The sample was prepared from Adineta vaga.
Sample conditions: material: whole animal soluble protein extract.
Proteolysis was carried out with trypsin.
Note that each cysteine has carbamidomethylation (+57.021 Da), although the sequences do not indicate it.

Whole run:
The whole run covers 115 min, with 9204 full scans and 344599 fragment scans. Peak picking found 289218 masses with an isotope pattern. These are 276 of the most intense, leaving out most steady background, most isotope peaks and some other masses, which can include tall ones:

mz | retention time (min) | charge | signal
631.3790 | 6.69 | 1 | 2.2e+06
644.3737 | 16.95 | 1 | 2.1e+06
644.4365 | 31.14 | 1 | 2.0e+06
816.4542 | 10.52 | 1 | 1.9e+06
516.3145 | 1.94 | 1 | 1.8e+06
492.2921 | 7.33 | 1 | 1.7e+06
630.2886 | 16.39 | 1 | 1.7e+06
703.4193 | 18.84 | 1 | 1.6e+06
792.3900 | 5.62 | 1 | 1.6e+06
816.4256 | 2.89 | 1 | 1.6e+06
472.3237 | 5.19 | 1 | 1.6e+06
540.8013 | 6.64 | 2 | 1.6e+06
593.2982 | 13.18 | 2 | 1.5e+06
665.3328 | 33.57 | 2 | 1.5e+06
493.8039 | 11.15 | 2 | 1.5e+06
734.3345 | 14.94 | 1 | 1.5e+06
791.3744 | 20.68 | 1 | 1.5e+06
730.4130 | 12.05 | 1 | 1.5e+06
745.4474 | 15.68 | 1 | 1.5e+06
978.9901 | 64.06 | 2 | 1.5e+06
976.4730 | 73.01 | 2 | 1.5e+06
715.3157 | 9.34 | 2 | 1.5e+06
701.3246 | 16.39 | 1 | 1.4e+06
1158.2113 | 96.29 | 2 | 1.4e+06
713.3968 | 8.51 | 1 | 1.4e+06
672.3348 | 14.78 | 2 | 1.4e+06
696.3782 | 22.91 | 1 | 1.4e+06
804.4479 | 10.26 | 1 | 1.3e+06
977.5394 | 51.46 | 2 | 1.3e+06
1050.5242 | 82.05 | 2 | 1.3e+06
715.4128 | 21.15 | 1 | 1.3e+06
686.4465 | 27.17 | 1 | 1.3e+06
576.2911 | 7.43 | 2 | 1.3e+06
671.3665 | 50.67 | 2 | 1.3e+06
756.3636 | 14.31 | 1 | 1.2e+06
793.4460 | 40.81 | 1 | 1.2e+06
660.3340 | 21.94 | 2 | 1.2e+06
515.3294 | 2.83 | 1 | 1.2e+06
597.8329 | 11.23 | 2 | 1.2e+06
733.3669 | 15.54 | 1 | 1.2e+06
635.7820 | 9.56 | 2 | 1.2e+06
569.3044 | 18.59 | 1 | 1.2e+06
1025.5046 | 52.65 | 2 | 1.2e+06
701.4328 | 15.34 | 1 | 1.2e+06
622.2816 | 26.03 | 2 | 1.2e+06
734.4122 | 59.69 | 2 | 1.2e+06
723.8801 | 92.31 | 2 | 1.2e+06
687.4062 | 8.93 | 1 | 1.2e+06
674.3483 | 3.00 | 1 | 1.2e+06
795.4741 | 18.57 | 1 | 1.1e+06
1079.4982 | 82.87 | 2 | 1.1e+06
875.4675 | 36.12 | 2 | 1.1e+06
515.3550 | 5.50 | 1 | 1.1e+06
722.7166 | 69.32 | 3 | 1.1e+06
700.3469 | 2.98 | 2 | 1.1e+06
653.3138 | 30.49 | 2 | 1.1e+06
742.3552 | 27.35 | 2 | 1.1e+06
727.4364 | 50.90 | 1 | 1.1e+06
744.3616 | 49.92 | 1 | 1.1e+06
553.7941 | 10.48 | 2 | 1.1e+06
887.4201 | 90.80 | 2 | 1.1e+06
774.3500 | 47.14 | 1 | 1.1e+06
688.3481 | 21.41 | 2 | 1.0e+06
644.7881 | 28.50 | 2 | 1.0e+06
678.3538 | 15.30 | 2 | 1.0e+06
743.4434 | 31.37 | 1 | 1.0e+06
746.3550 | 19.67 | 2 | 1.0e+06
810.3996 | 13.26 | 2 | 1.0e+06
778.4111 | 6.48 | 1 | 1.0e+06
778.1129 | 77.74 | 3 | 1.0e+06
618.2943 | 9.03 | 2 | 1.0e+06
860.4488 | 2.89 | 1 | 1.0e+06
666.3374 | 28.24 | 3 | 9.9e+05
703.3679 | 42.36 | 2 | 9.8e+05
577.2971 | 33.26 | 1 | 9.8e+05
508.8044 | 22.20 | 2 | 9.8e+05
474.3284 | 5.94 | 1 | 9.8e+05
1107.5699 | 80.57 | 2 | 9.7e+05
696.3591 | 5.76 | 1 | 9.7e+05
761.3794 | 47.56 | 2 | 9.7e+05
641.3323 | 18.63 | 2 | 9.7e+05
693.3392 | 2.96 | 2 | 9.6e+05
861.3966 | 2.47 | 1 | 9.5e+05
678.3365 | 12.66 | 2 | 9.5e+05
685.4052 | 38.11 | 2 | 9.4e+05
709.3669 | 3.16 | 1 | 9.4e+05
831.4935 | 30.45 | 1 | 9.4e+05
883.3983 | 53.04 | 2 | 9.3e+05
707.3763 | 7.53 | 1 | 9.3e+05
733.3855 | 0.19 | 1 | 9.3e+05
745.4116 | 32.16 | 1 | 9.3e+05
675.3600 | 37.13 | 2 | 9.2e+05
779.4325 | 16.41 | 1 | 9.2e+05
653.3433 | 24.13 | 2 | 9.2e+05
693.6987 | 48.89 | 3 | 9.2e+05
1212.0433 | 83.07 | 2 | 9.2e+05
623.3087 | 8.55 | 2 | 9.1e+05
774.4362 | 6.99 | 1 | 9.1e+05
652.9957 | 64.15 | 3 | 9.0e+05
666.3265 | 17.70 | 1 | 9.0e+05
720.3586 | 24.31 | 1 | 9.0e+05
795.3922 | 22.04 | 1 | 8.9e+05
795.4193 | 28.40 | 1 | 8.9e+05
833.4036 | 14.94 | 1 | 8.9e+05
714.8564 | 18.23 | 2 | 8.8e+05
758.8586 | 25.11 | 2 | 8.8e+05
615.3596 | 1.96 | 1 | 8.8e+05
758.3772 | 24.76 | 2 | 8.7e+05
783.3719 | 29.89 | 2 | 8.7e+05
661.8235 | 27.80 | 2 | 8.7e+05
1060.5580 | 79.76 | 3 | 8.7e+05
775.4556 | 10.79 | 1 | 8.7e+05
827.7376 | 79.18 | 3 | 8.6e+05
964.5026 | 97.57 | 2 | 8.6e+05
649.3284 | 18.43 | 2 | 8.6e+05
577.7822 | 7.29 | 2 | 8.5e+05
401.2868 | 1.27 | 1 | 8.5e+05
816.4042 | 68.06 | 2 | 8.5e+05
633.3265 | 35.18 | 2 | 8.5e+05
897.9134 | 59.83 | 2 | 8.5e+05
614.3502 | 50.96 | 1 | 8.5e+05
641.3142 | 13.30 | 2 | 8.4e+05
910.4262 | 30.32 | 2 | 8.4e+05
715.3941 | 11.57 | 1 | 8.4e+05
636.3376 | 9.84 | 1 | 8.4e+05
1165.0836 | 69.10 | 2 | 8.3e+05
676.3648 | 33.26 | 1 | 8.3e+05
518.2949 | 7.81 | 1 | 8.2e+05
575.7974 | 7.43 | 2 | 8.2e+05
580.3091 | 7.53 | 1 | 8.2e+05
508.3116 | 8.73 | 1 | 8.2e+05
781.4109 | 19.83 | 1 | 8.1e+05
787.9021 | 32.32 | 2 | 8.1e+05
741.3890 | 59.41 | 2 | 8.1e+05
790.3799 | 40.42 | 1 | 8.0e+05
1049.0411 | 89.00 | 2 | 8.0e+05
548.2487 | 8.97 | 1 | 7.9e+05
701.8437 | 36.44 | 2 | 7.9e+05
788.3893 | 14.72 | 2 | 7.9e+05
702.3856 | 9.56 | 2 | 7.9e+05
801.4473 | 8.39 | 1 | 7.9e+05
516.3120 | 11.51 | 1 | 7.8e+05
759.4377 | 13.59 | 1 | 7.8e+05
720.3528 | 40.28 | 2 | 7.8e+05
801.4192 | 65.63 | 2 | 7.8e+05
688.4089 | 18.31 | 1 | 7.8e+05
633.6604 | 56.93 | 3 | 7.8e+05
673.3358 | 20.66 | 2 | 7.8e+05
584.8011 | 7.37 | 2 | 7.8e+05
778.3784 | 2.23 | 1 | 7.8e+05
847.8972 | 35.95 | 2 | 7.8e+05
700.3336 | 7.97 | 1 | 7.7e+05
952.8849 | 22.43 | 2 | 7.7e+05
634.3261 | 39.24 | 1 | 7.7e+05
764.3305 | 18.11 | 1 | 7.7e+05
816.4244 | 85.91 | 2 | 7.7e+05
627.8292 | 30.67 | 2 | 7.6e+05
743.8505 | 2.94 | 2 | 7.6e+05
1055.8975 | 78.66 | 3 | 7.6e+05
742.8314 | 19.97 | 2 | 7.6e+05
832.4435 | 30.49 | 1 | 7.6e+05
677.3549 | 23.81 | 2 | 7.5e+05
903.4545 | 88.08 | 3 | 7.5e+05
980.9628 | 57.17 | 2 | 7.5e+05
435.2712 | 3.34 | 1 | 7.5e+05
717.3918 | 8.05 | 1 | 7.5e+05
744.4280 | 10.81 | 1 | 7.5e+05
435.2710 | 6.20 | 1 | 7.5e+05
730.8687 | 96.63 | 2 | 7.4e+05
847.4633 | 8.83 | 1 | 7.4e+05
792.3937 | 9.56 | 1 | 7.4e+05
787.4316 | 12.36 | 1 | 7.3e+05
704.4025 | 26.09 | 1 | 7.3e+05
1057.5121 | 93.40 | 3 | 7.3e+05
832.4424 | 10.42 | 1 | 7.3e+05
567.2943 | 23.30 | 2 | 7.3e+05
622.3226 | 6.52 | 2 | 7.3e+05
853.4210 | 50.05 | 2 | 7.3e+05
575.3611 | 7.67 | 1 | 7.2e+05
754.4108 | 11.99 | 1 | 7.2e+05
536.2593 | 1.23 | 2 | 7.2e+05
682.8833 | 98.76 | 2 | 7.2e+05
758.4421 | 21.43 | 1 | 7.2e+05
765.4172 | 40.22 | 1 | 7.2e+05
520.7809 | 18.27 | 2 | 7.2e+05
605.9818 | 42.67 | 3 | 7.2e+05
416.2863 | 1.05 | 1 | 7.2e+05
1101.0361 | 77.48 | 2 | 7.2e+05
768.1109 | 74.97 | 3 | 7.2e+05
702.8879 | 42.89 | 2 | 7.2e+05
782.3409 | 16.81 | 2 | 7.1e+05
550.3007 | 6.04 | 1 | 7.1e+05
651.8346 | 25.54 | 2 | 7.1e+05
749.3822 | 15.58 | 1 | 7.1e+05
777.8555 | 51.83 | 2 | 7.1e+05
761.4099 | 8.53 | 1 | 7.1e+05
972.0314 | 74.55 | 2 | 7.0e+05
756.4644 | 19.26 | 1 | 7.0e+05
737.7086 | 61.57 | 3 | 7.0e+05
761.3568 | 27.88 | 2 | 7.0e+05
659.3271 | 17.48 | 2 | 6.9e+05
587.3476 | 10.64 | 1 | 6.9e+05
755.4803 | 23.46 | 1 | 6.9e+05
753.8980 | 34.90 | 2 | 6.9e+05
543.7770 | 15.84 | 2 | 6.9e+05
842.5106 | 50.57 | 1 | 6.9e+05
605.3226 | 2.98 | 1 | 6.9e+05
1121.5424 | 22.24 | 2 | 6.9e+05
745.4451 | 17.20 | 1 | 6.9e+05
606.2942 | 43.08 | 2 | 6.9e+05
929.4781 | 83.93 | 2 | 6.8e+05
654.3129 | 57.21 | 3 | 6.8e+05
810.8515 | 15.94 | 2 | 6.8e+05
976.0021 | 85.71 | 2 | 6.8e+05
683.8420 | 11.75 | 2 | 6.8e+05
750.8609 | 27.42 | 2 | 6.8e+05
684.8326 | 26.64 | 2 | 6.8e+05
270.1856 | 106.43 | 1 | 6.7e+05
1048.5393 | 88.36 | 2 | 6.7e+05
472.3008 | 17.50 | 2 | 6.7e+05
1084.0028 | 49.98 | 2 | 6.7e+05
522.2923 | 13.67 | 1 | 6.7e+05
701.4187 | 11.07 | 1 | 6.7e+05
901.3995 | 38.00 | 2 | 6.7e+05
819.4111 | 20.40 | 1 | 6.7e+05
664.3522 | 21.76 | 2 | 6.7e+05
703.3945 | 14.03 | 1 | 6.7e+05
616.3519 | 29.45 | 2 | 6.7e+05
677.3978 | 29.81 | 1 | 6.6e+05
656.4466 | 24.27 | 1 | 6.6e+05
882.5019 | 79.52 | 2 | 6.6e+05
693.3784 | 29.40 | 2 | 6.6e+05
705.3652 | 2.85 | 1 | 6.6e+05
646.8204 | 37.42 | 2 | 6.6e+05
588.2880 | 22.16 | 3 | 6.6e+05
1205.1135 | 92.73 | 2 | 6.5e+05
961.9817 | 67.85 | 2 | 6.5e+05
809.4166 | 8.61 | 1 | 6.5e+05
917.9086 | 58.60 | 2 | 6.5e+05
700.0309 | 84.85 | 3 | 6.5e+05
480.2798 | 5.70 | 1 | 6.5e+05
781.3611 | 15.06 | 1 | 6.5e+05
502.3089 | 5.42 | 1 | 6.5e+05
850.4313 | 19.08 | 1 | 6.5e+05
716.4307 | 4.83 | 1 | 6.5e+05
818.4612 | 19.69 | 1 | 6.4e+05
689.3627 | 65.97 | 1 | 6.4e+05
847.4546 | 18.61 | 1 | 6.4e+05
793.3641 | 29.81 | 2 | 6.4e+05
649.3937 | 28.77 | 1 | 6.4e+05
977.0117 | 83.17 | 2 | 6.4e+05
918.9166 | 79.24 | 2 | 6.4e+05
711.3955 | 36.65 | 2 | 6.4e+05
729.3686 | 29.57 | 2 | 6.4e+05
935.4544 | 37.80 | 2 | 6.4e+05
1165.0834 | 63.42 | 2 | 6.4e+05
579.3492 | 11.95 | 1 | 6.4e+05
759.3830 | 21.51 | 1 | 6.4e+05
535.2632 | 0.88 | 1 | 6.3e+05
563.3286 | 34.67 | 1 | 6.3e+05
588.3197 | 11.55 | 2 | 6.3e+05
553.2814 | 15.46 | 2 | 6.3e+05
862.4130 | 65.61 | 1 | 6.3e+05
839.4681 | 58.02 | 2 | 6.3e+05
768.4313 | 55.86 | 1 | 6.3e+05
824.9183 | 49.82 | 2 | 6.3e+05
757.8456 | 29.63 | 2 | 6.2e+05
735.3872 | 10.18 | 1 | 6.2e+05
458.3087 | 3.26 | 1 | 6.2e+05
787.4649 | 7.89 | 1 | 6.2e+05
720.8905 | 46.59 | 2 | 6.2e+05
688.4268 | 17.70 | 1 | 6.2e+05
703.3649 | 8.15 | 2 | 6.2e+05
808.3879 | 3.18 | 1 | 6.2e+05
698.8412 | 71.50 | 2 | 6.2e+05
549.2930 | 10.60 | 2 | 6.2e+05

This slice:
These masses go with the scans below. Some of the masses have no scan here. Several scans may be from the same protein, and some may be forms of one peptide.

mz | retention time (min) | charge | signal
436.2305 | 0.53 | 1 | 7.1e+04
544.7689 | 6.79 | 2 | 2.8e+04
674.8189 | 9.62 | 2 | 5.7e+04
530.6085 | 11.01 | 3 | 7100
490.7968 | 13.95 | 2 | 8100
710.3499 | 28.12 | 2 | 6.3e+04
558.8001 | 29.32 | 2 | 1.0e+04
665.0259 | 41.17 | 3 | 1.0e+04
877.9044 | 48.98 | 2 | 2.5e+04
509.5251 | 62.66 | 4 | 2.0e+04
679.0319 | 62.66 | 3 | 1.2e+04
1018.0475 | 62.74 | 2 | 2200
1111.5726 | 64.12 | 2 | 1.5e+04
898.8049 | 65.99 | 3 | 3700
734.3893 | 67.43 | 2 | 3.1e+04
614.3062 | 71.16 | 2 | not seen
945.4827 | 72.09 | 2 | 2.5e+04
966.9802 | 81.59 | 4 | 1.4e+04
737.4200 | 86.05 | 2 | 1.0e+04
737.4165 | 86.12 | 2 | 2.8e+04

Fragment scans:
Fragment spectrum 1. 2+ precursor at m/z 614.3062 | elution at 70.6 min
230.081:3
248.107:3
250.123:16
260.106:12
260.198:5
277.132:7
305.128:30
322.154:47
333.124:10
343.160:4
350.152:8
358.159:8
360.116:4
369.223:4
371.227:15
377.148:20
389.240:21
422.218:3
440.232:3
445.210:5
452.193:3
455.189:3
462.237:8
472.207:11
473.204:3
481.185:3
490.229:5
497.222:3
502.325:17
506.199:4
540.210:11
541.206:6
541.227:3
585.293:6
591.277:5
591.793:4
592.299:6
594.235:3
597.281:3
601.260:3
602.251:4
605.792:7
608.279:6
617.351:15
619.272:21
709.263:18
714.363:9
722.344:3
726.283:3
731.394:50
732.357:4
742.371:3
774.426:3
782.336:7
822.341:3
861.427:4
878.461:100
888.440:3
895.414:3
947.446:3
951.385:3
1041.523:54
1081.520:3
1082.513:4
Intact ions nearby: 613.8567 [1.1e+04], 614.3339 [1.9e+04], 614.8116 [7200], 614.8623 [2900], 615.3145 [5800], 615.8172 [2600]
Proposed sequence: WYFNDIELK (99%)
From: a variant or close relative of Ig-like domain-containing protein (XAT740_LOCUS19647, A0A814QZZ7, Adineta ricciae)
Marked peaks: 260.198 (y2), 389.240 (y3), 502.325 (y4), 617.351 (y5), 731.394 (y6), 878.461 (y7), 1041.523 (y8), 350.152 (b2), 497.222 (b3), 726.283 (b5), 1081.520 (b8), 371.227 (y3-H2O), 714.363 (y6-NH3), 861.427 (y7-NH3), 594.235 (b4-NH3), 709.263 (b5-NH3), 822.341 (b6-NH3), 951.385 (b7-NH3), 322.154 (a2), 605.792 (precursor-NH3²⁺), 343.160 (NDI internal), 358.159 (DIE internal), 377.148 (FND internal), 472.207 (NDIE internal), 490.229 (FNDI internal), 540.210 (YFND internal)

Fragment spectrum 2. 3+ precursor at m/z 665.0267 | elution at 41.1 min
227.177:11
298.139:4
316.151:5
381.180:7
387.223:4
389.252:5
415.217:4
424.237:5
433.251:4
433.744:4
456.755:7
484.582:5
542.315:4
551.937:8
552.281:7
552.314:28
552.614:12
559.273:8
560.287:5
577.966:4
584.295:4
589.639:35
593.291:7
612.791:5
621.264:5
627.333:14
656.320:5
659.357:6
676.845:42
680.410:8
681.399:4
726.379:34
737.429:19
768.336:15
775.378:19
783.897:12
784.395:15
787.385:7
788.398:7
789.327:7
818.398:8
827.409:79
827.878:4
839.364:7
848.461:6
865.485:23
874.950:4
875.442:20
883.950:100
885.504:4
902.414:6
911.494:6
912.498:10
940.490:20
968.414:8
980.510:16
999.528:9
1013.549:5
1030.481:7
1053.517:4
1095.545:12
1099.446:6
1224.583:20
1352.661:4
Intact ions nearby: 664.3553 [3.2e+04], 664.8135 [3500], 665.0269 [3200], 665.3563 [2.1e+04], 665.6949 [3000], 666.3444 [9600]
Proposed sequence: LIISDVKEEDQGKYTVR (95%); or LIISDVKEDEQGKYTVR (5%)
From: a variant or close relative of Ig-like domain-containing protein (XAT740_LOCUS19647, A0A814QZZ7, Adineta ricciae)
Marked peaks (best match): 1095.545 (y9), 1224.583 (y10), 612.791 (y10²⁺), 1352.661 (y11), 676.845 (y11²⁺), 726.379 (y12²⁺), 783.897 (y13²⁺), 827.409 (y14²⁺), 883.950 (y15²⁺), 589.639 (y15³⁺), 940.490 (y16²⁺), 627.333 (y16³⁺), 227.177 (b2), 542.315 (b5), 775.378 (y13-NH3²⁺), 818.398 (y14-H2O²⁺), 874.950 (y15-H2O²⁺), 875.442 (y15-NH3²⁺), 659.357 (precursor-NH3³⁺), 298.139 (ISD-H2O internal), 316.151 (ISD internal), 415.217 (ISDV internal), 784.395 (y13²⁺+i)

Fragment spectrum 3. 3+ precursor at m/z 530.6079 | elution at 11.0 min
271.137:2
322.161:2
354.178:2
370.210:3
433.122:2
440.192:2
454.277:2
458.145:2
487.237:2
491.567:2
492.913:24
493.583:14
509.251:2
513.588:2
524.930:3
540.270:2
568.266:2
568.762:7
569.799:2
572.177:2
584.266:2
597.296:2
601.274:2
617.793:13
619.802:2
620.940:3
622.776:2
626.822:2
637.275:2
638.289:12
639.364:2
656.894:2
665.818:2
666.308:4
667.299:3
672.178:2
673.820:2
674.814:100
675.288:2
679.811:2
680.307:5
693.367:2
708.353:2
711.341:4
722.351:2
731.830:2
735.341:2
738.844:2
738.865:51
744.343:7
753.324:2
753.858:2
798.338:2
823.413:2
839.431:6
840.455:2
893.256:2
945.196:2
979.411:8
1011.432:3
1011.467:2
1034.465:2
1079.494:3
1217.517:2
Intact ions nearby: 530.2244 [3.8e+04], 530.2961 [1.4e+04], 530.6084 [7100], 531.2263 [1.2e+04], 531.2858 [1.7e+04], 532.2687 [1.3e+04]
Proposed sequence: IKNVRPEDEGNYR (99%)
From: a variant or close relative of Ig-like domain-containing protein (XAT740_LOCUS19647, A0A814QZZ7, Adineta ricciae)
Marked peaks: 509.251 (y4), 638.289 (y5), 753.324 (y6), 979.411 (y8), 568.266 (y9²⁺), 617.793 (y10²⁺), 674.814 (y11²⁺), 738.865 (y12²⁺), 492.913 (y12³⁺), 569.799 (b10²⁺), 626.822 (b11²⁺), 708.353 (b12²⁺), 665.818 (y11-H2O²⁺), 666.308 (y11-NH3²⁺), 524.930 (precursor-NH3³⁺)

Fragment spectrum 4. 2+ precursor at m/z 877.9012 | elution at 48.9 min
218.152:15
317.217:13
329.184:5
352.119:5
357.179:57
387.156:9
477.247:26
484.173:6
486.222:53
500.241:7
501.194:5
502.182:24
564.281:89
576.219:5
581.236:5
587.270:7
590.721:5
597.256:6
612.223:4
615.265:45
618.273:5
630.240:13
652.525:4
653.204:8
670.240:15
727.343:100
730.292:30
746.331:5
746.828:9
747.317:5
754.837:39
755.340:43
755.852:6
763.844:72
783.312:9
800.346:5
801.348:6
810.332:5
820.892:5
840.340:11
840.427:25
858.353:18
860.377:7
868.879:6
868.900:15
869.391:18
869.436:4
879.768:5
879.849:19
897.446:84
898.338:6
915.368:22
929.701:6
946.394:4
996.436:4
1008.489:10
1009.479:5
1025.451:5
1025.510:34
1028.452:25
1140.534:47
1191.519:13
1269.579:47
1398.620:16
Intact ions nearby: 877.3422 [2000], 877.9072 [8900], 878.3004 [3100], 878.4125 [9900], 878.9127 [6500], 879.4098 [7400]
Proposed sequence: DINEEDQALYSCVAK (95%)
From: a variant or close relative of Ig-like domain-containing protein (XAT740_LOCUS19647, A0A814QZZ7, Adineta ricciae)
Marked peaks: 218.152 (y2), 317.217 (y3), 477.247 (y4), 564.281 (y5), 727.343 (y6), 840.427 (y7), 763.844 (y13²⁺), 915.368 (b8), 1028.452 (b9), 1191.519 (b10), 754.837 (y13-H2O²⁺), 898.338 (b8-NH3), 868.900 (precursor-H2O²⁺), 869.391 (precursor-NH3²⁺), 357.179 (INE internal), 486.222 (INEE internal), 755.340 (y13-H2O²⁺+i)

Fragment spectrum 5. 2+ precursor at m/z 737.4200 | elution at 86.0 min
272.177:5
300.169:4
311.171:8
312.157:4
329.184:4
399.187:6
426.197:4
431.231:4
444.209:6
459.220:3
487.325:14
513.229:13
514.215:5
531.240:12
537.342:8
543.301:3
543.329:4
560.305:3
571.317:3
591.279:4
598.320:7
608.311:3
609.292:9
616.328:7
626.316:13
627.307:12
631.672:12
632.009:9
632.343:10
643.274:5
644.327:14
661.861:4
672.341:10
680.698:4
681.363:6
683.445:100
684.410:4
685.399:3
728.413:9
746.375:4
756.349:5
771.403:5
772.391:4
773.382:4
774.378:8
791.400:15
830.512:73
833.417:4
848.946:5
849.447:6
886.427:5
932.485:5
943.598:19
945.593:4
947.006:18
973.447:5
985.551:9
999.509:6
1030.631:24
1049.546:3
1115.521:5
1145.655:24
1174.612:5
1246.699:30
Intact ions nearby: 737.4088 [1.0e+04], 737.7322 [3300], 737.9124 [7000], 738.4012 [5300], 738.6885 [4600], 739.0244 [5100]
Proposed sequence: NLTDSLFPVGGILK (99%)
From: a variant or close relative of Ig-like domain-containing protein (XAT740_LOCUS19647, A0A814QZZ7, Adineta ricciae)
Marked peaks: 487.325 (y5), 683.445 (y7), 830.512 (y8), 943.598 (y9), 1030.631 (y10), 1145.655 (y11), 1246.699 (y12), 329.184 (b3), 444.209 (b4), 531.240 (b5), 644.327 (b6), 791.400 (b7), 311.171 (b3-H2O), 312.157 (b3-NH3), 426.197 (b4-H2O), 513.229 (b5-H2O), 514.215 (b5-NH3), 626.316 (b6-H2O), 627.307 (b6-NH3), 773.382 (b7-H2O), 774.378 (b7-NH3), 616.328 (a6), 728.413 (precursor-H2O²⁺), 537.342 (PVGGIL internal)

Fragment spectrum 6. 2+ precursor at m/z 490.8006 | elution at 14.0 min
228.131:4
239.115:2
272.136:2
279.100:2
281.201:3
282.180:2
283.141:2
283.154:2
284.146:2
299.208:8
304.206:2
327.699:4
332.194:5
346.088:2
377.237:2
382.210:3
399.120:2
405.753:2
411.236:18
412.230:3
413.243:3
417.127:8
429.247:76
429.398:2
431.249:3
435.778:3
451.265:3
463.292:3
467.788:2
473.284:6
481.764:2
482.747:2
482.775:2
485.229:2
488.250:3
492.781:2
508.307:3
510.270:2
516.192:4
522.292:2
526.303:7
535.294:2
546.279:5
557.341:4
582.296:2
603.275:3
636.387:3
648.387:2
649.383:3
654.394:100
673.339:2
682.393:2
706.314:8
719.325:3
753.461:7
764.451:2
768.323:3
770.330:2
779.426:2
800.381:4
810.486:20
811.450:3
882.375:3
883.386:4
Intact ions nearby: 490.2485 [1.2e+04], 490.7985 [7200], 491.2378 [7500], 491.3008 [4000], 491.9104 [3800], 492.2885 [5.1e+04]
Proposed sequence: GLGVPKPGAGK (99%)
From: a variant or close relative of Ig-like domain-containing protein (XAT740_LOCUS19647, A0A814QZZ7, Adineta ricciae)
Marked peaks: 332.194 (y4), 429.247 (y5), 557.341 (y6), 654.394 (y7), 327.699 (y7²⁺), 753.461 (y8), 377.237 (y8²⁺), 810.486 (y9), 405.753 (y9²⁺), 228.131 (b3), 283.141 (PGAG internal), 451.265 (PKPGA internal)

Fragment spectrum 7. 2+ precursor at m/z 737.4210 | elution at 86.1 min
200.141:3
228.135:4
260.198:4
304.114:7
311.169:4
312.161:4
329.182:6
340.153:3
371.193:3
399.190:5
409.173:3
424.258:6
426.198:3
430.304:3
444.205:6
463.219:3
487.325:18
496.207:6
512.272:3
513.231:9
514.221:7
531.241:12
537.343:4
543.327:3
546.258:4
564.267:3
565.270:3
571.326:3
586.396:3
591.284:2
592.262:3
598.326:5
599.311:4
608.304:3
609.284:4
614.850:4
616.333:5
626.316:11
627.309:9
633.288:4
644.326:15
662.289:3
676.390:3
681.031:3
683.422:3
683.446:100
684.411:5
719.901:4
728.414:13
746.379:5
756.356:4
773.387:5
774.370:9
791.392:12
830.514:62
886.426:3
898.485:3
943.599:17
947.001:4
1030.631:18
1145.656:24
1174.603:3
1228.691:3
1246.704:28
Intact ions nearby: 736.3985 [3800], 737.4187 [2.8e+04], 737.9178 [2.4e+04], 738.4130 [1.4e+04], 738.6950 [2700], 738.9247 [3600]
Same precursor as scan 5 and at about the same time. The peaks in common include that scan's b7, y5, y7, y8, y9, y10, y11 and y12.
Proposed sequence: NLTDSLFPVGGILK (99%)
From: a variant or close relative of Ig-like domain-containing protein (XAT740_LOCUS19647, A0A814QZZ7, Adineta ricciae)
Marked peaks: 260.198 (y2), 430.304 (y4), 487.325 (y5), 586.396 (y6), 683.446 (y7), 830.514 (y8), 943.599 (y9), 1030.631 (y10), 1145.656 (y11), 1246.704 (y12), 228.135 (b2), 329.182 (b3), 444.205 (b4), 531.241 (b5), 644.326 (b6), 791.392 (b7), 1228.691 (y12-H2O), 614.850 (y12-H2O²⁺), 311.169 (b3-H2O), 426.198 (b4-H2O), 513.231 (b5-H2O), 626.316 (b6-H2O), 773.387 (b7-H2O), 774.370 (b7-NH3), 200.141 (a2), 616.333 (a6), 728.414 (precursor-H2O²⁺), 304.114 (TDS internal), 424.258 (PVGGI internal), 463.219 (DSLF internal), 537.343 (PVGGIL internal)

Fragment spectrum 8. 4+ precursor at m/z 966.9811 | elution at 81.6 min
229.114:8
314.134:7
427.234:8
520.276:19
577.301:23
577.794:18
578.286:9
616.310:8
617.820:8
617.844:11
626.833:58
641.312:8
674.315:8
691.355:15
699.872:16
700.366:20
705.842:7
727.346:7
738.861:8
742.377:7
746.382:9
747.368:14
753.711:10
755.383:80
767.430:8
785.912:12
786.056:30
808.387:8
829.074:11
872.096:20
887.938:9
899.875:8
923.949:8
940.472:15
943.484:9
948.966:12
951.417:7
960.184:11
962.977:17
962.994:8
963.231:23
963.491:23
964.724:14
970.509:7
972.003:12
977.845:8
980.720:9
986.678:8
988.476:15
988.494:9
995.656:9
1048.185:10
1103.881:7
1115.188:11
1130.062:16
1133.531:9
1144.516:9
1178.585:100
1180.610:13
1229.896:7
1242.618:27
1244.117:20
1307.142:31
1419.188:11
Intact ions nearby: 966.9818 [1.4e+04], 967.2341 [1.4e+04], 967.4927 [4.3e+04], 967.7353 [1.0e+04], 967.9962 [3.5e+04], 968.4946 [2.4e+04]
Proposed sequence: VEGKPNDVTVNVEQPATLECTFSGFPKPEITWFK (60%)
From: a variant or close relative of Ig-like domain-containing protein (XAT740_LOCUS19647, A0A814QZZ7, Adineta ricciae), if the peptide is right
Marked peaks: 1130.062 (y19²⁺), 753.711 (y19³⁺), 1178.585 (y20²⁺), 786.056 (y20³⁺), 1242.618 (y21²⁺), 1307.142 (y22²⁺), 940.472 (b9), 520.276 (b10²⁺), 577.301 (b11²⁺), 626.833 (b12²⁺), 691.355 (b13²⁺), 755.383 (b14²⁺), 617.820 (b12-H2O²⁺), 746.382 (b14-H2O²⁺)

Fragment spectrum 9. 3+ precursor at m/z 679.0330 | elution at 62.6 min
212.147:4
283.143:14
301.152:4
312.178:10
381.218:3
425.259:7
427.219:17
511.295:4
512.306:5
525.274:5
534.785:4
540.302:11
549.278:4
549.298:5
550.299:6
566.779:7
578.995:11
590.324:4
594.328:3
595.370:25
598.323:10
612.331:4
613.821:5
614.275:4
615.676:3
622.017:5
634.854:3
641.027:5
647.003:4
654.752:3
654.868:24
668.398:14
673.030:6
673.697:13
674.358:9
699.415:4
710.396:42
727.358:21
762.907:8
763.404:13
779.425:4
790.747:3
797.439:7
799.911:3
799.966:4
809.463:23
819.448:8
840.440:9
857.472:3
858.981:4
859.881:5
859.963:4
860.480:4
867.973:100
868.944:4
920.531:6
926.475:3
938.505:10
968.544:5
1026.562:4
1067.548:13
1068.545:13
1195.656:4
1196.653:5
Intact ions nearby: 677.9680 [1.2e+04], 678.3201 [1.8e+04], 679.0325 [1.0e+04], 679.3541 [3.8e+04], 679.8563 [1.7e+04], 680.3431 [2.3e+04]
Proposed sequence: DGKPITDIKEEVDGLIHR (99%)
From: a variant or close relative of Ig-like domain-containing protein (XAT740_LOCUS19647, A0A814QZZ7, Adineta ricciae)
Marked peaks: 312.178 (y2), 425.259 (y3), 595.370 (y5), 710.396 (y6), 809.463 (y7), 938.505 (y8), 1067.548 (y9), 1195.656 (y10), 598.323 (y10²⁺), 654.868 (y11²⁺), 762.907 (y13²⁺), 819.448 (y14²⁺), 867.973 (y15²⁺), 301.152 (b3), 511.295 (b5), 612.331 (b6), 727.358 (b7), 840.440 (b8), 968.544 (b9), 549.298 (b10²⁺), 613.821 (b11²⁺), 525.274 (y9-H2O²⁺), 858.981 (y15-H2O²⁺), 283.143 (b3-H2O), 594.328 (b6-H2O), 673.030 (precursor-H2O³⁺), 427.219 (PITD internal), 540.302 (PITDI internal), 668.398 (PITDIK internal), 763.404 (y13²⁺+i), 1068.545 (y9+i), 1196.653 (y10+i)

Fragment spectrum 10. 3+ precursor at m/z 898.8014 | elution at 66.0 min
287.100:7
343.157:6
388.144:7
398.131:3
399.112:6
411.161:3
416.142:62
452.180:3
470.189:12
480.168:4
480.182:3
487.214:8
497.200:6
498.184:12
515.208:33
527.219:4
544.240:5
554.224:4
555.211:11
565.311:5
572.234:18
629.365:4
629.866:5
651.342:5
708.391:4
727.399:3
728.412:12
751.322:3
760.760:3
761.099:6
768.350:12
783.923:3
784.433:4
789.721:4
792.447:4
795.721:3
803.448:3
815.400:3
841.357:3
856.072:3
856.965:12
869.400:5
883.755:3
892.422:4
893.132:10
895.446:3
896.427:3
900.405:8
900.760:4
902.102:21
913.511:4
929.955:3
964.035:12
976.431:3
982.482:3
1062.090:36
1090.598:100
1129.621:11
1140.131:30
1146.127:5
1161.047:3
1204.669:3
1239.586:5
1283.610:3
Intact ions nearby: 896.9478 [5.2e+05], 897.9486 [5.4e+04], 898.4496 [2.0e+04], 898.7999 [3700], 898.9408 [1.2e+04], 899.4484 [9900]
Proposed sequence: DGNEVGPVTIEQPTKPGDTTVTAVLR (90%)
From: a variant or close relative of Ig-like domain-containing protein (XAT740_LOCUS19647, A0A814QZZ7, Adineta ricciae)
Marked peaks: 1129.621 (y11), 565.311 (y11²⁺), 629.365 (y12²⁺), 728.412 (y14²⁺), 792.447 (y15²⁺), 856.965 (y16²⁺), 913.511 (y17²⁺), 964.035 (y18²⁺), 1062.090 (y20²⁺), 1090.598 (y21²⁺), 1140.131 (y22²⁺), 1204.669 (y23²⁺), 287.100 (b3), 416.142 (b4), 515.208 (b5), 572.234 (b6), 768.350 (b8), 869.400 (b9), 982.482 (b10), 1239.586 (b12), 783.923 (y15-NH3²⁺), 398.131 (b4-H2O), 399.112 (b4-NH3), 497.200 (b5-H2O), 498.184 (b5-NH3), 554.224 (b6-H2O), 555.211 (b6-NH3), 751.322 (b8-NH3), 388.144 (a4), 487.214 (a5), 544.240 (a6), 893.132 (precursor-NH3³⁺), 629.866 (y12²⁺+i)

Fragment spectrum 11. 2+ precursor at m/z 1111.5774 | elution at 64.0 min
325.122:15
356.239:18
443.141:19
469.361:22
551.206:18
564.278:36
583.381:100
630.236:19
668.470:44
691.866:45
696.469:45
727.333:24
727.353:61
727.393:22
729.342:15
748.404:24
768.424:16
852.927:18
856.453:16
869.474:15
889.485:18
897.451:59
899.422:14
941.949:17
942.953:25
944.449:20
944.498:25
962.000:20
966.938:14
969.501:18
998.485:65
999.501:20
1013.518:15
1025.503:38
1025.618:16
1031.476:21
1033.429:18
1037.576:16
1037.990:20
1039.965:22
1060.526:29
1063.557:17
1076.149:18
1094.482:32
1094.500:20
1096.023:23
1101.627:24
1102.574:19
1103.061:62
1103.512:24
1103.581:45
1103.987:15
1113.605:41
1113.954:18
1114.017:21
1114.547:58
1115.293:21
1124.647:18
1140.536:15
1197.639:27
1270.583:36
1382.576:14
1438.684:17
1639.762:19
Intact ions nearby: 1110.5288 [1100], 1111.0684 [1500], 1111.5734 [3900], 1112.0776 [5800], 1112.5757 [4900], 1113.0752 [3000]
Proposed sequence: LIIKDINEEDQALYSCVAK (90%)
From: a variant or close relative of Ig-like domain-containing protein (XAT740_LOCUS19647, A0A814QZZ7, Adineta ricciae)
Marked peaks: 564.278 (y5), 727.353 (y6), 1639.762 (y14), 941.949 (y16²⁺), 998.485 (y17²⁺), 583.381 (b5), 696.469 (b6), 691.866 (b12²⁺), 748.404 (b13²⁺), 944.449 (b16-H2O²⁺), 668.470 (a6), 1102.574 (precursor-H2O²⁺), 1103.061 (precursor-NH3²⁺)

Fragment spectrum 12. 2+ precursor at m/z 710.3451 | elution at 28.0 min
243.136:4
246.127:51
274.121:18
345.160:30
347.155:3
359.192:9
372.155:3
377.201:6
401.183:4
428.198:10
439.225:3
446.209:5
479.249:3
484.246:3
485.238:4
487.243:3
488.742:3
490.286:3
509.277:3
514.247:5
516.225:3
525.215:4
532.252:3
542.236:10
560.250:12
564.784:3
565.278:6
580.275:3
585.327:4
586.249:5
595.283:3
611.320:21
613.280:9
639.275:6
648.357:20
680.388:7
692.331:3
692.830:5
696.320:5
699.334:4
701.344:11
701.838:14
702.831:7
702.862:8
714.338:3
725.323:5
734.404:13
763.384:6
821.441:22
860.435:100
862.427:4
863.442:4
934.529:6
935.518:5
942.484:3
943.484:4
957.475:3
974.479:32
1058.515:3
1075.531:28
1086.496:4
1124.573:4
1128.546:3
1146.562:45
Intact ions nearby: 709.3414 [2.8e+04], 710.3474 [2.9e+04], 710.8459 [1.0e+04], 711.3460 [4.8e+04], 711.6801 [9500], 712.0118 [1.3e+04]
Proposed sequence: CIATNPDGTIETK (99%)
From: a variant or close relative of Ig-like domain-containing protein (XAT740_LOCUS19647, A0A814QZZ7, Adineta ricciae)
Marked peaks: 377.201 (y3), 490.286 (y4), 648.357 (y6), 763.384 (y7), 860.435 (y8), 974.479 (y9), 1075.531 (y10), 1146.562 (y11), 274.121 (b2), 345.160 (b3), 446.209 (b4), 560.250 (b5), 359.192 (y3-H2O), 1128.546 (y11-H2O), 564.784 (y11-H2O²⁺), 565.278 (y11-NH3²⁺), 428.198 (b4-H2O), 542.236 (b5-H2O), 246.127 (a2), 532.252 (a5), 701.344 (precursor-H2O²⁺), 243.136 (IE internal), 613.280 (PDGTIE internal)

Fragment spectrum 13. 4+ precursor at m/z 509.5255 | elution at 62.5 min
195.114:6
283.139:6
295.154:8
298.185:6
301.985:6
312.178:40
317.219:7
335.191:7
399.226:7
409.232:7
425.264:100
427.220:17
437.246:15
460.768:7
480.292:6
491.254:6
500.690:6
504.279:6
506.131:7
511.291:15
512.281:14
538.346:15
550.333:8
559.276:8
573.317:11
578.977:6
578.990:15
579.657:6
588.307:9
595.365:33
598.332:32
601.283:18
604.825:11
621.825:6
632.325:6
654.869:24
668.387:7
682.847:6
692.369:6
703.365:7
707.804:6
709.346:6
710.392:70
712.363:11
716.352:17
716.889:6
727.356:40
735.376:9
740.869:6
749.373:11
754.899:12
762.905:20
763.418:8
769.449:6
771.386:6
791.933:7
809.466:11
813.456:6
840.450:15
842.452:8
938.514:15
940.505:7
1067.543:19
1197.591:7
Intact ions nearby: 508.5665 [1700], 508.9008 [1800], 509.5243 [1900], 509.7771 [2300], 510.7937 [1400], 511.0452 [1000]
Same neutral mass as scan 9, at another charge and at about the same time. Shared peaks include scan 9's y5, y6, y7, y8, y9, y10²⁺, y11²⁺ and y13²⁺.
Proposed sequence: DGKPITDIKEEVDGLIHR (99%)
From: a variant or close relative of Ig-like domain-containing protein (XAT740_LOCUS19647, A0A814QZZ7, Adineta ricciae)
Marked peaks: 312.178 (y2), 425.264 (y3), 538.346 (y4), 595.365 (y5), 298.185 (y5²⁺), 710.392 (y6), 809.466 (y7), 938.514 (y8), 1067.543 (y9), 598.332 (y10²⁺), 399.226 (y10³⁺), 654.869 (y11²⁺), 762.905 (y13²⁺), 578.990 (y15³⁺), 511.291 (b5), 727.356 (b7), 840.450 (b8), 749.373 (b14²⁺), 295.154 (y2-NH3), 703.365 (y12-H2O²⁺), 283.139 (b3-H2O), 709.346 (b7-H2O), 712.363 (b13-NH3²⁺), 740.869 (b14-NH3²⁺), 427.220 (PITD internal)

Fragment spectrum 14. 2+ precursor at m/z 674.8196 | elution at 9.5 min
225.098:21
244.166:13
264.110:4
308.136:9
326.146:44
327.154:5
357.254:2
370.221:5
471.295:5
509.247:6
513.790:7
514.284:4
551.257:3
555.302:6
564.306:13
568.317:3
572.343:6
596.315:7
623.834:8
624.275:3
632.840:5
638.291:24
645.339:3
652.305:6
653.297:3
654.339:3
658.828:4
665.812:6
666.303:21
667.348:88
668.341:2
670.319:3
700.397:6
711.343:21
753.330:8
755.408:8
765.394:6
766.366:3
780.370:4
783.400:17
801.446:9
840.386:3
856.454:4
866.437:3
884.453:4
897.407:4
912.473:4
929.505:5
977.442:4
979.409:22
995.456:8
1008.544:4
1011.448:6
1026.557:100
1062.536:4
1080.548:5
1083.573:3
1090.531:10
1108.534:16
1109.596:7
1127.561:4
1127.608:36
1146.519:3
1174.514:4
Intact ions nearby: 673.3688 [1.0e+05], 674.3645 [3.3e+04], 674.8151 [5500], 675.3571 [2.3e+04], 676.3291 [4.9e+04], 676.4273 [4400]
Relative to scan 3, this peptide measures about 241.18 Da lighter. Recurring here: that scan's y4, y5 and y8.
Proposed sequence: NVRPEDEGNYR (99%)
From: a variant or close relative of Ig-like domain-containing protein (XAT740_LOCUS19647, A0A814QZZ7, Adineta ricciae)
Marked peaks: 509.247 (y4), 638.291 (y5), 979.409 (y8), 370.221 (b3), 596.315 (b5), 711.343 (b6), 840.386 (b7), 897.407 (b8), 1011.448 (b9), 1174.514 (b10), 568.317 (a5), 1146.519 (a10), 665.812 (precursor-H2O²⁺), 666.303 (precursor-NH3²⁺)

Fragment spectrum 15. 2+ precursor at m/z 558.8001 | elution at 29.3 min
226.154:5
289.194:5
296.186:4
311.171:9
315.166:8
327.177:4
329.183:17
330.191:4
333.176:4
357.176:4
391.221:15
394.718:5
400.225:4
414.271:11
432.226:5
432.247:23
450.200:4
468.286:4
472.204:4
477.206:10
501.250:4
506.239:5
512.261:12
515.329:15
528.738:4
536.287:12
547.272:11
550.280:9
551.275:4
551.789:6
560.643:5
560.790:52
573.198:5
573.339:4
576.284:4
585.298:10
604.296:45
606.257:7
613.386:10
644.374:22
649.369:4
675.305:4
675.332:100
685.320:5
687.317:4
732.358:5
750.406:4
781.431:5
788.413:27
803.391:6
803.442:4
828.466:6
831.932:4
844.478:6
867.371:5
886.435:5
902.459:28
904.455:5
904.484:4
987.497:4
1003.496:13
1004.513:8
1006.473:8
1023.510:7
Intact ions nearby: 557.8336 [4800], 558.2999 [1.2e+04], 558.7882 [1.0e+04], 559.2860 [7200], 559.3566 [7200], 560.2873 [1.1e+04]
Proposed sequence: LTNIAGDVEGK (99%)
From: a variant or close relative of Ig-like domain-containing protein (XAT740_LOCUS19647, A0A814QZZ7, Adineta ricciae)
Marked peaks: 333.176 (y3), 432.247 (y4), 547.272 (y5), 604.296 (y6), 675.332 (y7), 788.413 (y8), 394.718 (y8²⁺), 902.459 (y9), 1003.496 (y10), 329.183 (b3), 315.166 (y3-H2O), 311.171 (b3-H2O), 550.280 (precursor-NH3²⁺), 357.176 (IAGD internal)

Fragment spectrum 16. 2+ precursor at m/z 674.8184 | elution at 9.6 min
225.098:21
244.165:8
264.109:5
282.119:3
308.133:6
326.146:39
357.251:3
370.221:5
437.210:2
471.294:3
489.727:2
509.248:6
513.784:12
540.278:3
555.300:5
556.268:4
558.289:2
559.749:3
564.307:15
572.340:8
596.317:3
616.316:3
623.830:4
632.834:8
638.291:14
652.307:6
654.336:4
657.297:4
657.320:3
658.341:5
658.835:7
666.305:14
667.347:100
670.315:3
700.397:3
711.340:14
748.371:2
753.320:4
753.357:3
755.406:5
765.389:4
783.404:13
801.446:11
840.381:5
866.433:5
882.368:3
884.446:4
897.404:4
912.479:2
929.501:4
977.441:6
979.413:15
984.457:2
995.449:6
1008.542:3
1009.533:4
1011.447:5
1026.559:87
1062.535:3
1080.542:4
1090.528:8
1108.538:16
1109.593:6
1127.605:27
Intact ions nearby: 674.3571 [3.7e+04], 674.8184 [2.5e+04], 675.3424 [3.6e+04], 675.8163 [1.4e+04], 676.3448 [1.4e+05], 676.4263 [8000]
The same precursor as scan 14 and at about the same time. Recurring here: scan 14's b5, b6, b7, b8, b9, y4, y5 and y8.
Proposed sequence: NVRPEDEGNYR (99%)
From: a variant or close relative of Ig-like domain-containing protein (XAT740_LOCUS19647, A0A814QZZ7, Adineta ricciae)
Marked peaks: 509.248 (y4), 638.291 (y5), 753.320 (y6), 882.368 (y7), 979.413 (y8), 370.221 (b3), 596.317 (b5), 711.340 (b6), 840.381 (b7), 897.404 (b8), 1011.447 (b9), 559.749 (y9-NH3²⁺), 666.305 (precursor-NH3²⁺)

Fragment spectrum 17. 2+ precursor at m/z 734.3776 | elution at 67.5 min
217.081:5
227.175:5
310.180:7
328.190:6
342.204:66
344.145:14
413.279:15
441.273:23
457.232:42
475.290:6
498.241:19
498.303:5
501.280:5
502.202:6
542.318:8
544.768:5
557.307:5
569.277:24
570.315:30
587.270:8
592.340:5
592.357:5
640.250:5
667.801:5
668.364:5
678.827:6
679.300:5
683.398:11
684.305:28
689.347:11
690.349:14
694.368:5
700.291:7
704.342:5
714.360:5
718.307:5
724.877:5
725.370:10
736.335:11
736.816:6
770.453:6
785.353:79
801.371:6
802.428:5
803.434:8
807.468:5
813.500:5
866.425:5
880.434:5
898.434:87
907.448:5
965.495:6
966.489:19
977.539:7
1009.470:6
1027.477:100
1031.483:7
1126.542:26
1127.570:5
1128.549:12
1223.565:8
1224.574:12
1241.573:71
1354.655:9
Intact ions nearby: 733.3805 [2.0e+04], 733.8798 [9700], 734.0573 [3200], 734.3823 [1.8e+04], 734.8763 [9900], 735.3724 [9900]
Proposed sequence: LLDVELTDAGMYK (99%)
From: a variant or close relative of Ig-like domain-containing protein (XAT740_LOCUS19647, A0A814QZZ7, Adineta ricciae)
Marked peaks: 310.180 (y2), 498.241 (y4), 569.277 (y5), 684.305 (y6), 785.353 (y7), 898.434 (y8), 1027.477 (y9), 1126.542 (y10), 1241.573 (y11), 1354.655 (y12), 227.175 (b2), 342.204 (b3), 441.273 (b4), 570.315 (b5), 683.398 (b6), 880.434 (y8-H2O), 1009.470 (y9-H2O), 1223.565 (y11-H2O), 413.279 (a4), 542.318 (a5), 725.370 (precursor-H2O²⁺), 217.081 (TD internal), 344.145 (DVE internal), 457.232 (LDVE internal), 1224.574 (y11-H2O+i)

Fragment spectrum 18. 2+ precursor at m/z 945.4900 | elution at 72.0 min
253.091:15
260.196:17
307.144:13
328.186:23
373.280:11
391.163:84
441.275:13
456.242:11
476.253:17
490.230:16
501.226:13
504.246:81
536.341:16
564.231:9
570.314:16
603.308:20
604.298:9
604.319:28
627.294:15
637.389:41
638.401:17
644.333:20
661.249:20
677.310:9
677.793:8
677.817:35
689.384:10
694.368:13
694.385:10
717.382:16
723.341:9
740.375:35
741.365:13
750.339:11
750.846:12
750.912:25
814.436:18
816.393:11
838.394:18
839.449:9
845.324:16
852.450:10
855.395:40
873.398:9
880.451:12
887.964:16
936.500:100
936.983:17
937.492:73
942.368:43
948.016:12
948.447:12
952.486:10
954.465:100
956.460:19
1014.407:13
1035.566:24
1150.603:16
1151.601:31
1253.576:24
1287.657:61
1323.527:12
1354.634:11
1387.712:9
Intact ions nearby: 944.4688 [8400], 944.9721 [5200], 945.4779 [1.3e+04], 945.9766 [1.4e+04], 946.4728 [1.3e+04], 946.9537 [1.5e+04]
Proposed sequence: DFQIVHDVPSDTYILK (99%)
From: a variant or close relative of Ig-like domain-containing protein (XAT740_LOCUS19647, A0A814QZZ7, Adineta ricciae)
Marked peaks: 260.196 (y2), 373.280 (y3), 536.341 (y4), 637.389 (y5), 839.449 (y7), 936.500 (y8), 1035.566 (y9), 1150.603 (y10), 1287.657 (y11), 644.333 (y11²⁺), 814.436 (y14²⁺), 887.964 (y15²⁺), 391.163 (b3), 504.246 (b4), 603.308 (b5), 740.375 (b6), 855.395 (b7), 954.465 (b8), 1253.576 (b11), 627.294 (b11²⁺), 1354.634 (b12), 677.817 (b12²⁺), 723.341 (b6-NH3), 750.339 (b13-H2O²⁺), 750.846 (b13-NH3²⁺), 476.253 (a4), 936.983 (precursor-NH3²⁺), 253.091 (HD internal), 564.231 (PSDTY internal), 677.310 (PSDTYI internal)

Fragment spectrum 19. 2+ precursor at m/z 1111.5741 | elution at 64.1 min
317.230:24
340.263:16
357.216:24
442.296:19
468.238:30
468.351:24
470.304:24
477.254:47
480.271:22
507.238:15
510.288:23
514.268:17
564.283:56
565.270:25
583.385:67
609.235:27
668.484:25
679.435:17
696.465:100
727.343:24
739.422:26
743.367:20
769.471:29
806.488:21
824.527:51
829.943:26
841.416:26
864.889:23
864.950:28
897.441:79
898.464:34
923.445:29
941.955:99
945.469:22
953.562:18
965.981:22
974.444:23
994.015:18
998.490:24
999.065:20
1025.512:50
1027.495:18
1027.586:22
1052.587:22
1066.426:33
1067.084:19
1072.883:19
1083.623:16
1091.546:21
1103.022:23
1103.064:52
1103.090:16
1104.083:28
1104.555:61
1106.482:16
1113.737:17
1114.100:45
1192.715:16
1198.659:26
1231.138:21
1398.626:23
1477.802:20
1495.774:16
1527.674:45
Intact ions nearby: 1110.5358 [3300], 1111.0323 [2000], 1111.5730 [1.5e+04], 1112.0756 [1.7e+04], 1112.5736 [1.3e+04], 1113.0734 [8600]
The same precursor as scan 11 and at about the same time. Recurring here: scan 11's b5, b6, y5, y6, y16²⁺ and y17²⁺.
Proposed sequence: LIIKDINEEDQALYSCVAK (90%)
From: a variant or close relative of Ig-like domain-containing protein (XAT740_LOCUS19647, A0A814QZZ7, Adineta ricciae)
Marked peaks: 477.254 (y4), 564.283 (y5), 727.343 (y6), 941.955 (y16²⁺), 998.490 (y17²⁺), 340.263 (b3), 468.351 (b4), 583.385 (b5), 696.465 (b6), 1495.774 (b13), 829.943 (b14²⁺), 679.435 (b6-NH3), 1477.802 (b13-H2O), 864.950 (b15-NH3²⁺), 994.015 (b17-H2O²⁺), 1103.064 (precursor-NH3²⁺), 357.216 (IKD internal)

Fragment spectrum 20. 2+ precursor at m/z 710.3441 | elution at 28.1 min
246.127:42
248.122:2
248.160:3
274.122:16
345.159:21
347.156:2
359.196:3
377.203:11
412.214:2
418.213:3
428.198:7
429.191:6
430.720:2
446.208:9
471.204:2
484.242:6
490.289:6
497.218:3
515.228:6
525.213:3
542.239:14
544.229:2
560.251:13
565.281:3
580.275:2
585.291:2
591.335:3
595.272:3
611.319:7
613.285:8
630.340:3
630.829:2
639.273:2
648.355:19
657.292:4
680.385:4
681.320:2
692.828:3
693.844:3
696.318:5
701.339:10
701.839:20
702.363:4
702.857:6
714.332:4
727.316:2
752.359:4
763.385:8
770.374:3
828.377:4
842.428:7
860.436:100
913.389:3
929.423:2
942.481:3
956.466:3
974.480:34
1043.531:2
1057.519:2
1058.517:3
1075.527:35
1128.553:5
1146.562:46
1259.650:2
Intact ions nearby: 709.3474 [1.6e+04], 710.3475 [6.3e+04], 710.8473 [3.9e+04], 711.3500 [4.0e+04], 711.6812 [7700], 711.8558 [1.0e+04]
Same precursor as scan 12 and at about the same time. Recurring here: that scan's y3, y4, y6, y7, y8, y9, y10 and y11.
Proposed sequence: CIATNPDGTIETK (99%)
From: a variant or close relative of Ig-like domain-containing protein (XAT740_LOCUS19647, A0A814QZZ7, Adineta ricciae)
Marked peaks: 248.160 (y2), 377.203 (y3), 490.289 (y4), 591.335 (y5), 648.355 (y6), 763.385 (y7), 860.436 (y8), 430.720 (y8²⁺), 974.480 (y9), 1075.527 (y10), 1146.562 (y11), 1259.650 (y12), 274.122 (b2), 345.159 (b3), 446.208 (b4), 560.251 (b5), 359.196 (y3-H2O), 630.340 (y6-H2O), 842.428 (y8-H2O), 956.466 (y9-H2O), 1057.519 (y10-H2O), 1128.553 (y11-H2O), 428.198 (b4-H2O), 542.239 (b5-H2O), 246.127 (a2), 418.213 (a4), 701.339 (precursor-H2O²⁺), 484.242 (PDGTI internal), 613.285 (PDGTIE internal), 1058.517 (y10-H2O+i)

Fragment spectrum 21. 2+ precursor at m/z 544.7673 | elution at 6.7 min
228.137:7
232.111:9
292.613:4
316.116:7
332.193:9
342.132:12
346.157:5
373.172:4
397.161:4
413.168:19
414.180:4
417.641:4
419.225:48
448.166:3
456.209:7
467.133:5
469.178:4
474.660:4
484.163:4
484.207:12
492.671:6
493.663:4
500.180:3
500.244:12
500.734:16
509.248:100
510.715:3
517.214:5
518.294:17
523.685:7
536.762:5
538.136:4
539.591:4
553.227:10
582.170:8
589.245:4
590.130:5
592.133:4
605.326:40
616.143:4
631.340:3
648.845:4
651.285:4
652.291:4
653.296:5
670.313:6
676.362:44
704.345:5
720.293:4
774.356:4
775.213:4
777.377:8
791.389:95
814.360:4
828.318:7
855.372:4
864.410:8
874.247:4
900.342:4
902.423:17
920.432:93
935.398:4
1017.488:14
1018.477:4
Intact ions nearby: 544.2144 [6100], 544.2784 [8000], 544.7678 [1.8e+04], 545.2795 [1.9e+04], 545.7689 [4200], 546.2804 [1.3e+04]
Proposed sequence: APEDASVSQGK (99%)
From: a variant or close relative of Ig-like domain-containing protein (XAT740_LOCUS19647, A0A814QZZ7, Adineta ricciae)
Marked peaks: 332.193 (y3), 419.225 (y4), 518.294 (y5), 605.326 (y6), 676.362 (y7), 791.389 (y8), 920.432 (y9), 1017.488 (y10), 509.248 (y10²⁺), 413.168 (b4), 484.207 (b5), 902.423 (y9-H2O), 500.244 (y10-H2O²⁺), 500.734 (y10-NH3²⁺), 553.227 (b6-H2O), 652.291 (b7-H2O), 456.209 (a5), 316.116 (EDA internal), 342.132 (PED internal), 373.172 (DASV internal)

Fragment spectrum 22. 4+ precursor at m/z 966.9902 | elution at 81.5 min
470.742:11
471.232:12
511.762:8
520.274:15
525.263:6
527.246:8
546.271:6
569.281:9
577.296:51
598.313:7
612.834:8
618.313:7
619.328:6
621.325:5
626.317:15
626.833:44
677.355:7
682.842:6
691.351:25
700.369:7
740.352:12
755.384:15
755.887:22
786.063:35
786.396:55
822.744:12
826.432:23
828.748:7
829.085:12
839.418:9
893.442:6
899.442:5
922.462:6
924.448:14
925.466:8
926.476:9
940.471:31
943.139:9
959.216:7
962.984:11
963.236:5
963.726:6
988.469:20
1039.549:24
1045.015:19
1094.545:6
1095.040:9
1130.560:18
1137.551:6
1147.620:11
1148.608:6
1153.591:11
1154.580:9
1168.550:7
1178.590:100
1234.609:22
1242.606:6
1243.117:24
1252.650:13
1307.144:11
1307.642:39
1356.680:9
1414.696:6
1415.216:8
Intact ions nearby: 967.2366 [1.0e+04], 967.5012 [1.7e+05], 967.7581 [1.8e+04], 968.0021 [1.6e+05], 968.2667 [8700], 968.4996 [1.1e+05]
Proposed sequence: VEGKPNDVTVNVEQPATLECTFSGFPKPEITWFK (90%)
From: a variant or close relative of Ig-like domain-containing protein (XAT740_LOCUS19647, A0A814QZZ7, Adineta ricciae)
Marked peaks: 1094.545 (y18²⁺), 1178.590 (y20²⁺), 786.063 (y20³⁺), 1242.606 (y21²⁺), 828.748 (y21³⁺), 1307.144 (y22²⁺), 1356.680 (y23²⁺), 740.352 (b7), 839.418 (b8), 940.471 (b9), 470.742 (b9²⁺), 1039.549 (b10), 520.274 (b10²⁺), 1153.591 (b11), 577.296 (b11²⁺), 1252.650 (b12), 626.833 (b12²⁺), 691.351 (b13²⁺), 755.384 (b14²⁺), 677.355 (y5-NH3), 922.462 (b9-H2O), 511.762 (b10-NH3²⁺), 618.313 (b12-NH3²⁺), 682.842 (b13-NH3²⁺), 527.246 (PNDVT internal), 626.317 (PNDVTV internal), 755.887 (b14²⁺+i), 786.396 (y20³⁺+i), 829.085 (y21³⁺+i), 1095.040 (y18²⁺+i)

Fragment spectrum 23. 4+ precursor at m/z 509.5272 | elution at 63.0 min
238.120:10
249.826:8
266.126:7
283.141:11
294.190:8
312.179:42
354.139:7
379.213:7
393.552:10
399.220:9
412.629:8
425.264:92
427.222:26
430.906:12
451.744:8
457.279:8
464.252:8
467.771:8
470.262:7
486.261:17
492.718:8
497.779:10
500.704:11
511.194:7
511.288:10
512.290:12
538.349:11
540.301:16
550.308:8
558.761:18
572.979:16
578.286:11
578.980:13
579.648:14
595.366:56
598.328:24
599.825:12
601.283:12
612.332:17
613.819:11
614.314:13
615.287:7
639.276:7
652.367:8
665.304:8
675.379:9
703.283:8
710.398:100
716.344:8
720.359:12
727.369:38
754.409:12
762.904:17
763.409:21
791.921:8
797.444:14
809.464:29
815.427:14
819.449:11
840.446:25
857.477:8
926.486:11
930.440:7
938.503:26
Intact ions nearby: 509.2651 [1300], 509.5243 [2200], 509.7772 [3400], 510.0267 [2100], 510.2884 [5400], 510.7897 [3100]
Same neutral mass as scan 9, in a different charge state and at about the same time. Recurring here: that scan's y3, y5, y6, y7, y8, y10²⁺, y13²⁺ and y14²⁺.
Proposed sequence: DGKPITDIKEEVDGLIHR (99%)
From: a variant or close relative of Ig-like domain-containing protein (XAT740_LOCUS19647, A0A814QZZ7, Adineta ricciae)
Marked peaks: 312.179 (y2), 425.264 (y3), 538.349 (y4), 595.366 (y5), 710.398 (y6), 809.464 (y7), 938.503 (y8), 598.328 (y10²⁺), 399.220 (y10³⁺), 762.904 (y13²⁺), 819.449 (y14²⁺), 578.980 (y15³⁺), 511.288 (b5), 612.332 (b6), 727.369 (b7), 840.446 (b8), 613.819 (b11²⁺), 283.141 (b3-H2O), 427.222 (PITD internal), 540.301 (PITDI internal), 763.409 (y13²⁺+i)

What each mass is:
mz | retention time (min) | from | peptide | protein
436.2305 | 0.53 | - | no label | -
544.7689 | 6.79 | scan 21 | APEDASVSQGK | a variant or close relative of Ig-like domain-containing protein (A0A814QZZ7)
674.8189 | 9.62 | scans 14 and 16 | NVRPEDEGNYR | a variant or close relative of Ig-like domain-containing protein (A0A814QZZ7)
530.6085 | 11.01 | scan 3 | IKNVRPEDEGNYR | a variant or close relative of Ig-like domain-containing protein (A0A814QZZ7)
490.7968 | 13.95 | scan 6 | GLGVPKPGAGK | a variant or close relative of Ig-like domain-containing protein (A0A814QZZ7)
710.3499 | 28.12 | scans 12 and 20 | CIATNPDGTIETK | a variant or close relative of Ig-like domain-containing protein (A0A814QZZ7)
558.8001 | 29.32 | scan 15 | LTNIAGDVEGK | a variant or close relative of Ig-like domain-containing protein (A0A814QZZ7)
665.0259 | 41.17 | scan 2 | LIISDVKEEDQGKYTVR | a variant or close relative of Ig-like domain-containing protein (A0A814QZZ7)
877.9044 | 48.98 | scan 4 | DINEEDQALYSCVAK | a variant or close relative of Ig-like domain-containing protein (A0A814QZZ7)
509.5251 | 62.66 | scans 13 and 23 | DGKPITDIKEEVDGLIHR | a variant or close relative of Ig-like domain-containing protein (A0A814QZZ7)
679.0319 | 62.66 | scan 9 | DGKPITDIKEEVDGLIHR | a variant or close relative of Ig-like domain-containing protein (A0A814QZZ7)
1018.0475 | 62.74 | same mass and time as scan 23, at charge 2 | DGKPITDIKEEVDGLIHR | a variant or close relative of Ig-like domain-containing protein (A0A814QZZ7)
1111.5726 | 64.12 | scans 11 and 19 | LIIKDINEEDQALYSCVAK | a variant or close relative of Ig-like domain-containing protein (A0A814QZZ7)
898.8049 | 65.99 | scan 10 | DGNEVGPVTIEQPTKPGDTTVTAVLR | a variant or close relative of Ig-like domain-containing protein (A0A814QZZ7)
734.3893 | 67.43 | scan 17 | LLDVELTDAGMYK | a variant or close relative of Ig-like domain-containing protein (A0A814QZZ7)
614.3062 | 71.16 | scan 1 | WYFNDIELK | a variant or close relative of Ig-like domain-containing protein (A0A814QZZ7)
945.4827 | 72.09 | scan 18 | DFQIVHDVPSDTYILK | a variant or close relative of Ig-like domain-containing protein (A0A814QZZ7)
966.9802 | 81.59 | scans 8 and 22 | VEGKPNDVTVNVEQPATLECTFSGFPKPEITWFK | a variant or close relative of Ig-like domain-containing protein (A0A814QZZ7)
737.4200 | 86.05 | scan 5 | NLTDSLFPVGGILK | a variant or close relative of Ig-like domain-containing protein (A0A814QZZ7)
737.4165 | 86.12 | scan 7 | NLTDSLFPVGGILK | a variant or close relative of Ig-like domain-containing protein (A0A814QZZ7)

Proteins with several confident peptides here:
- Scans 1, 2, 3, 4, 5, 6, 7, 9, 10, 11, 12, 13, 14, 15, 16, 17, 18, 19, 20, 21, 22 and 23: 16 peptides of Ig-like domain-containing protein (XAT740_LOCUS19647, A0A814QZZ7, Adineta ricciae) or of its close relatives. Scan 8 may belong here too.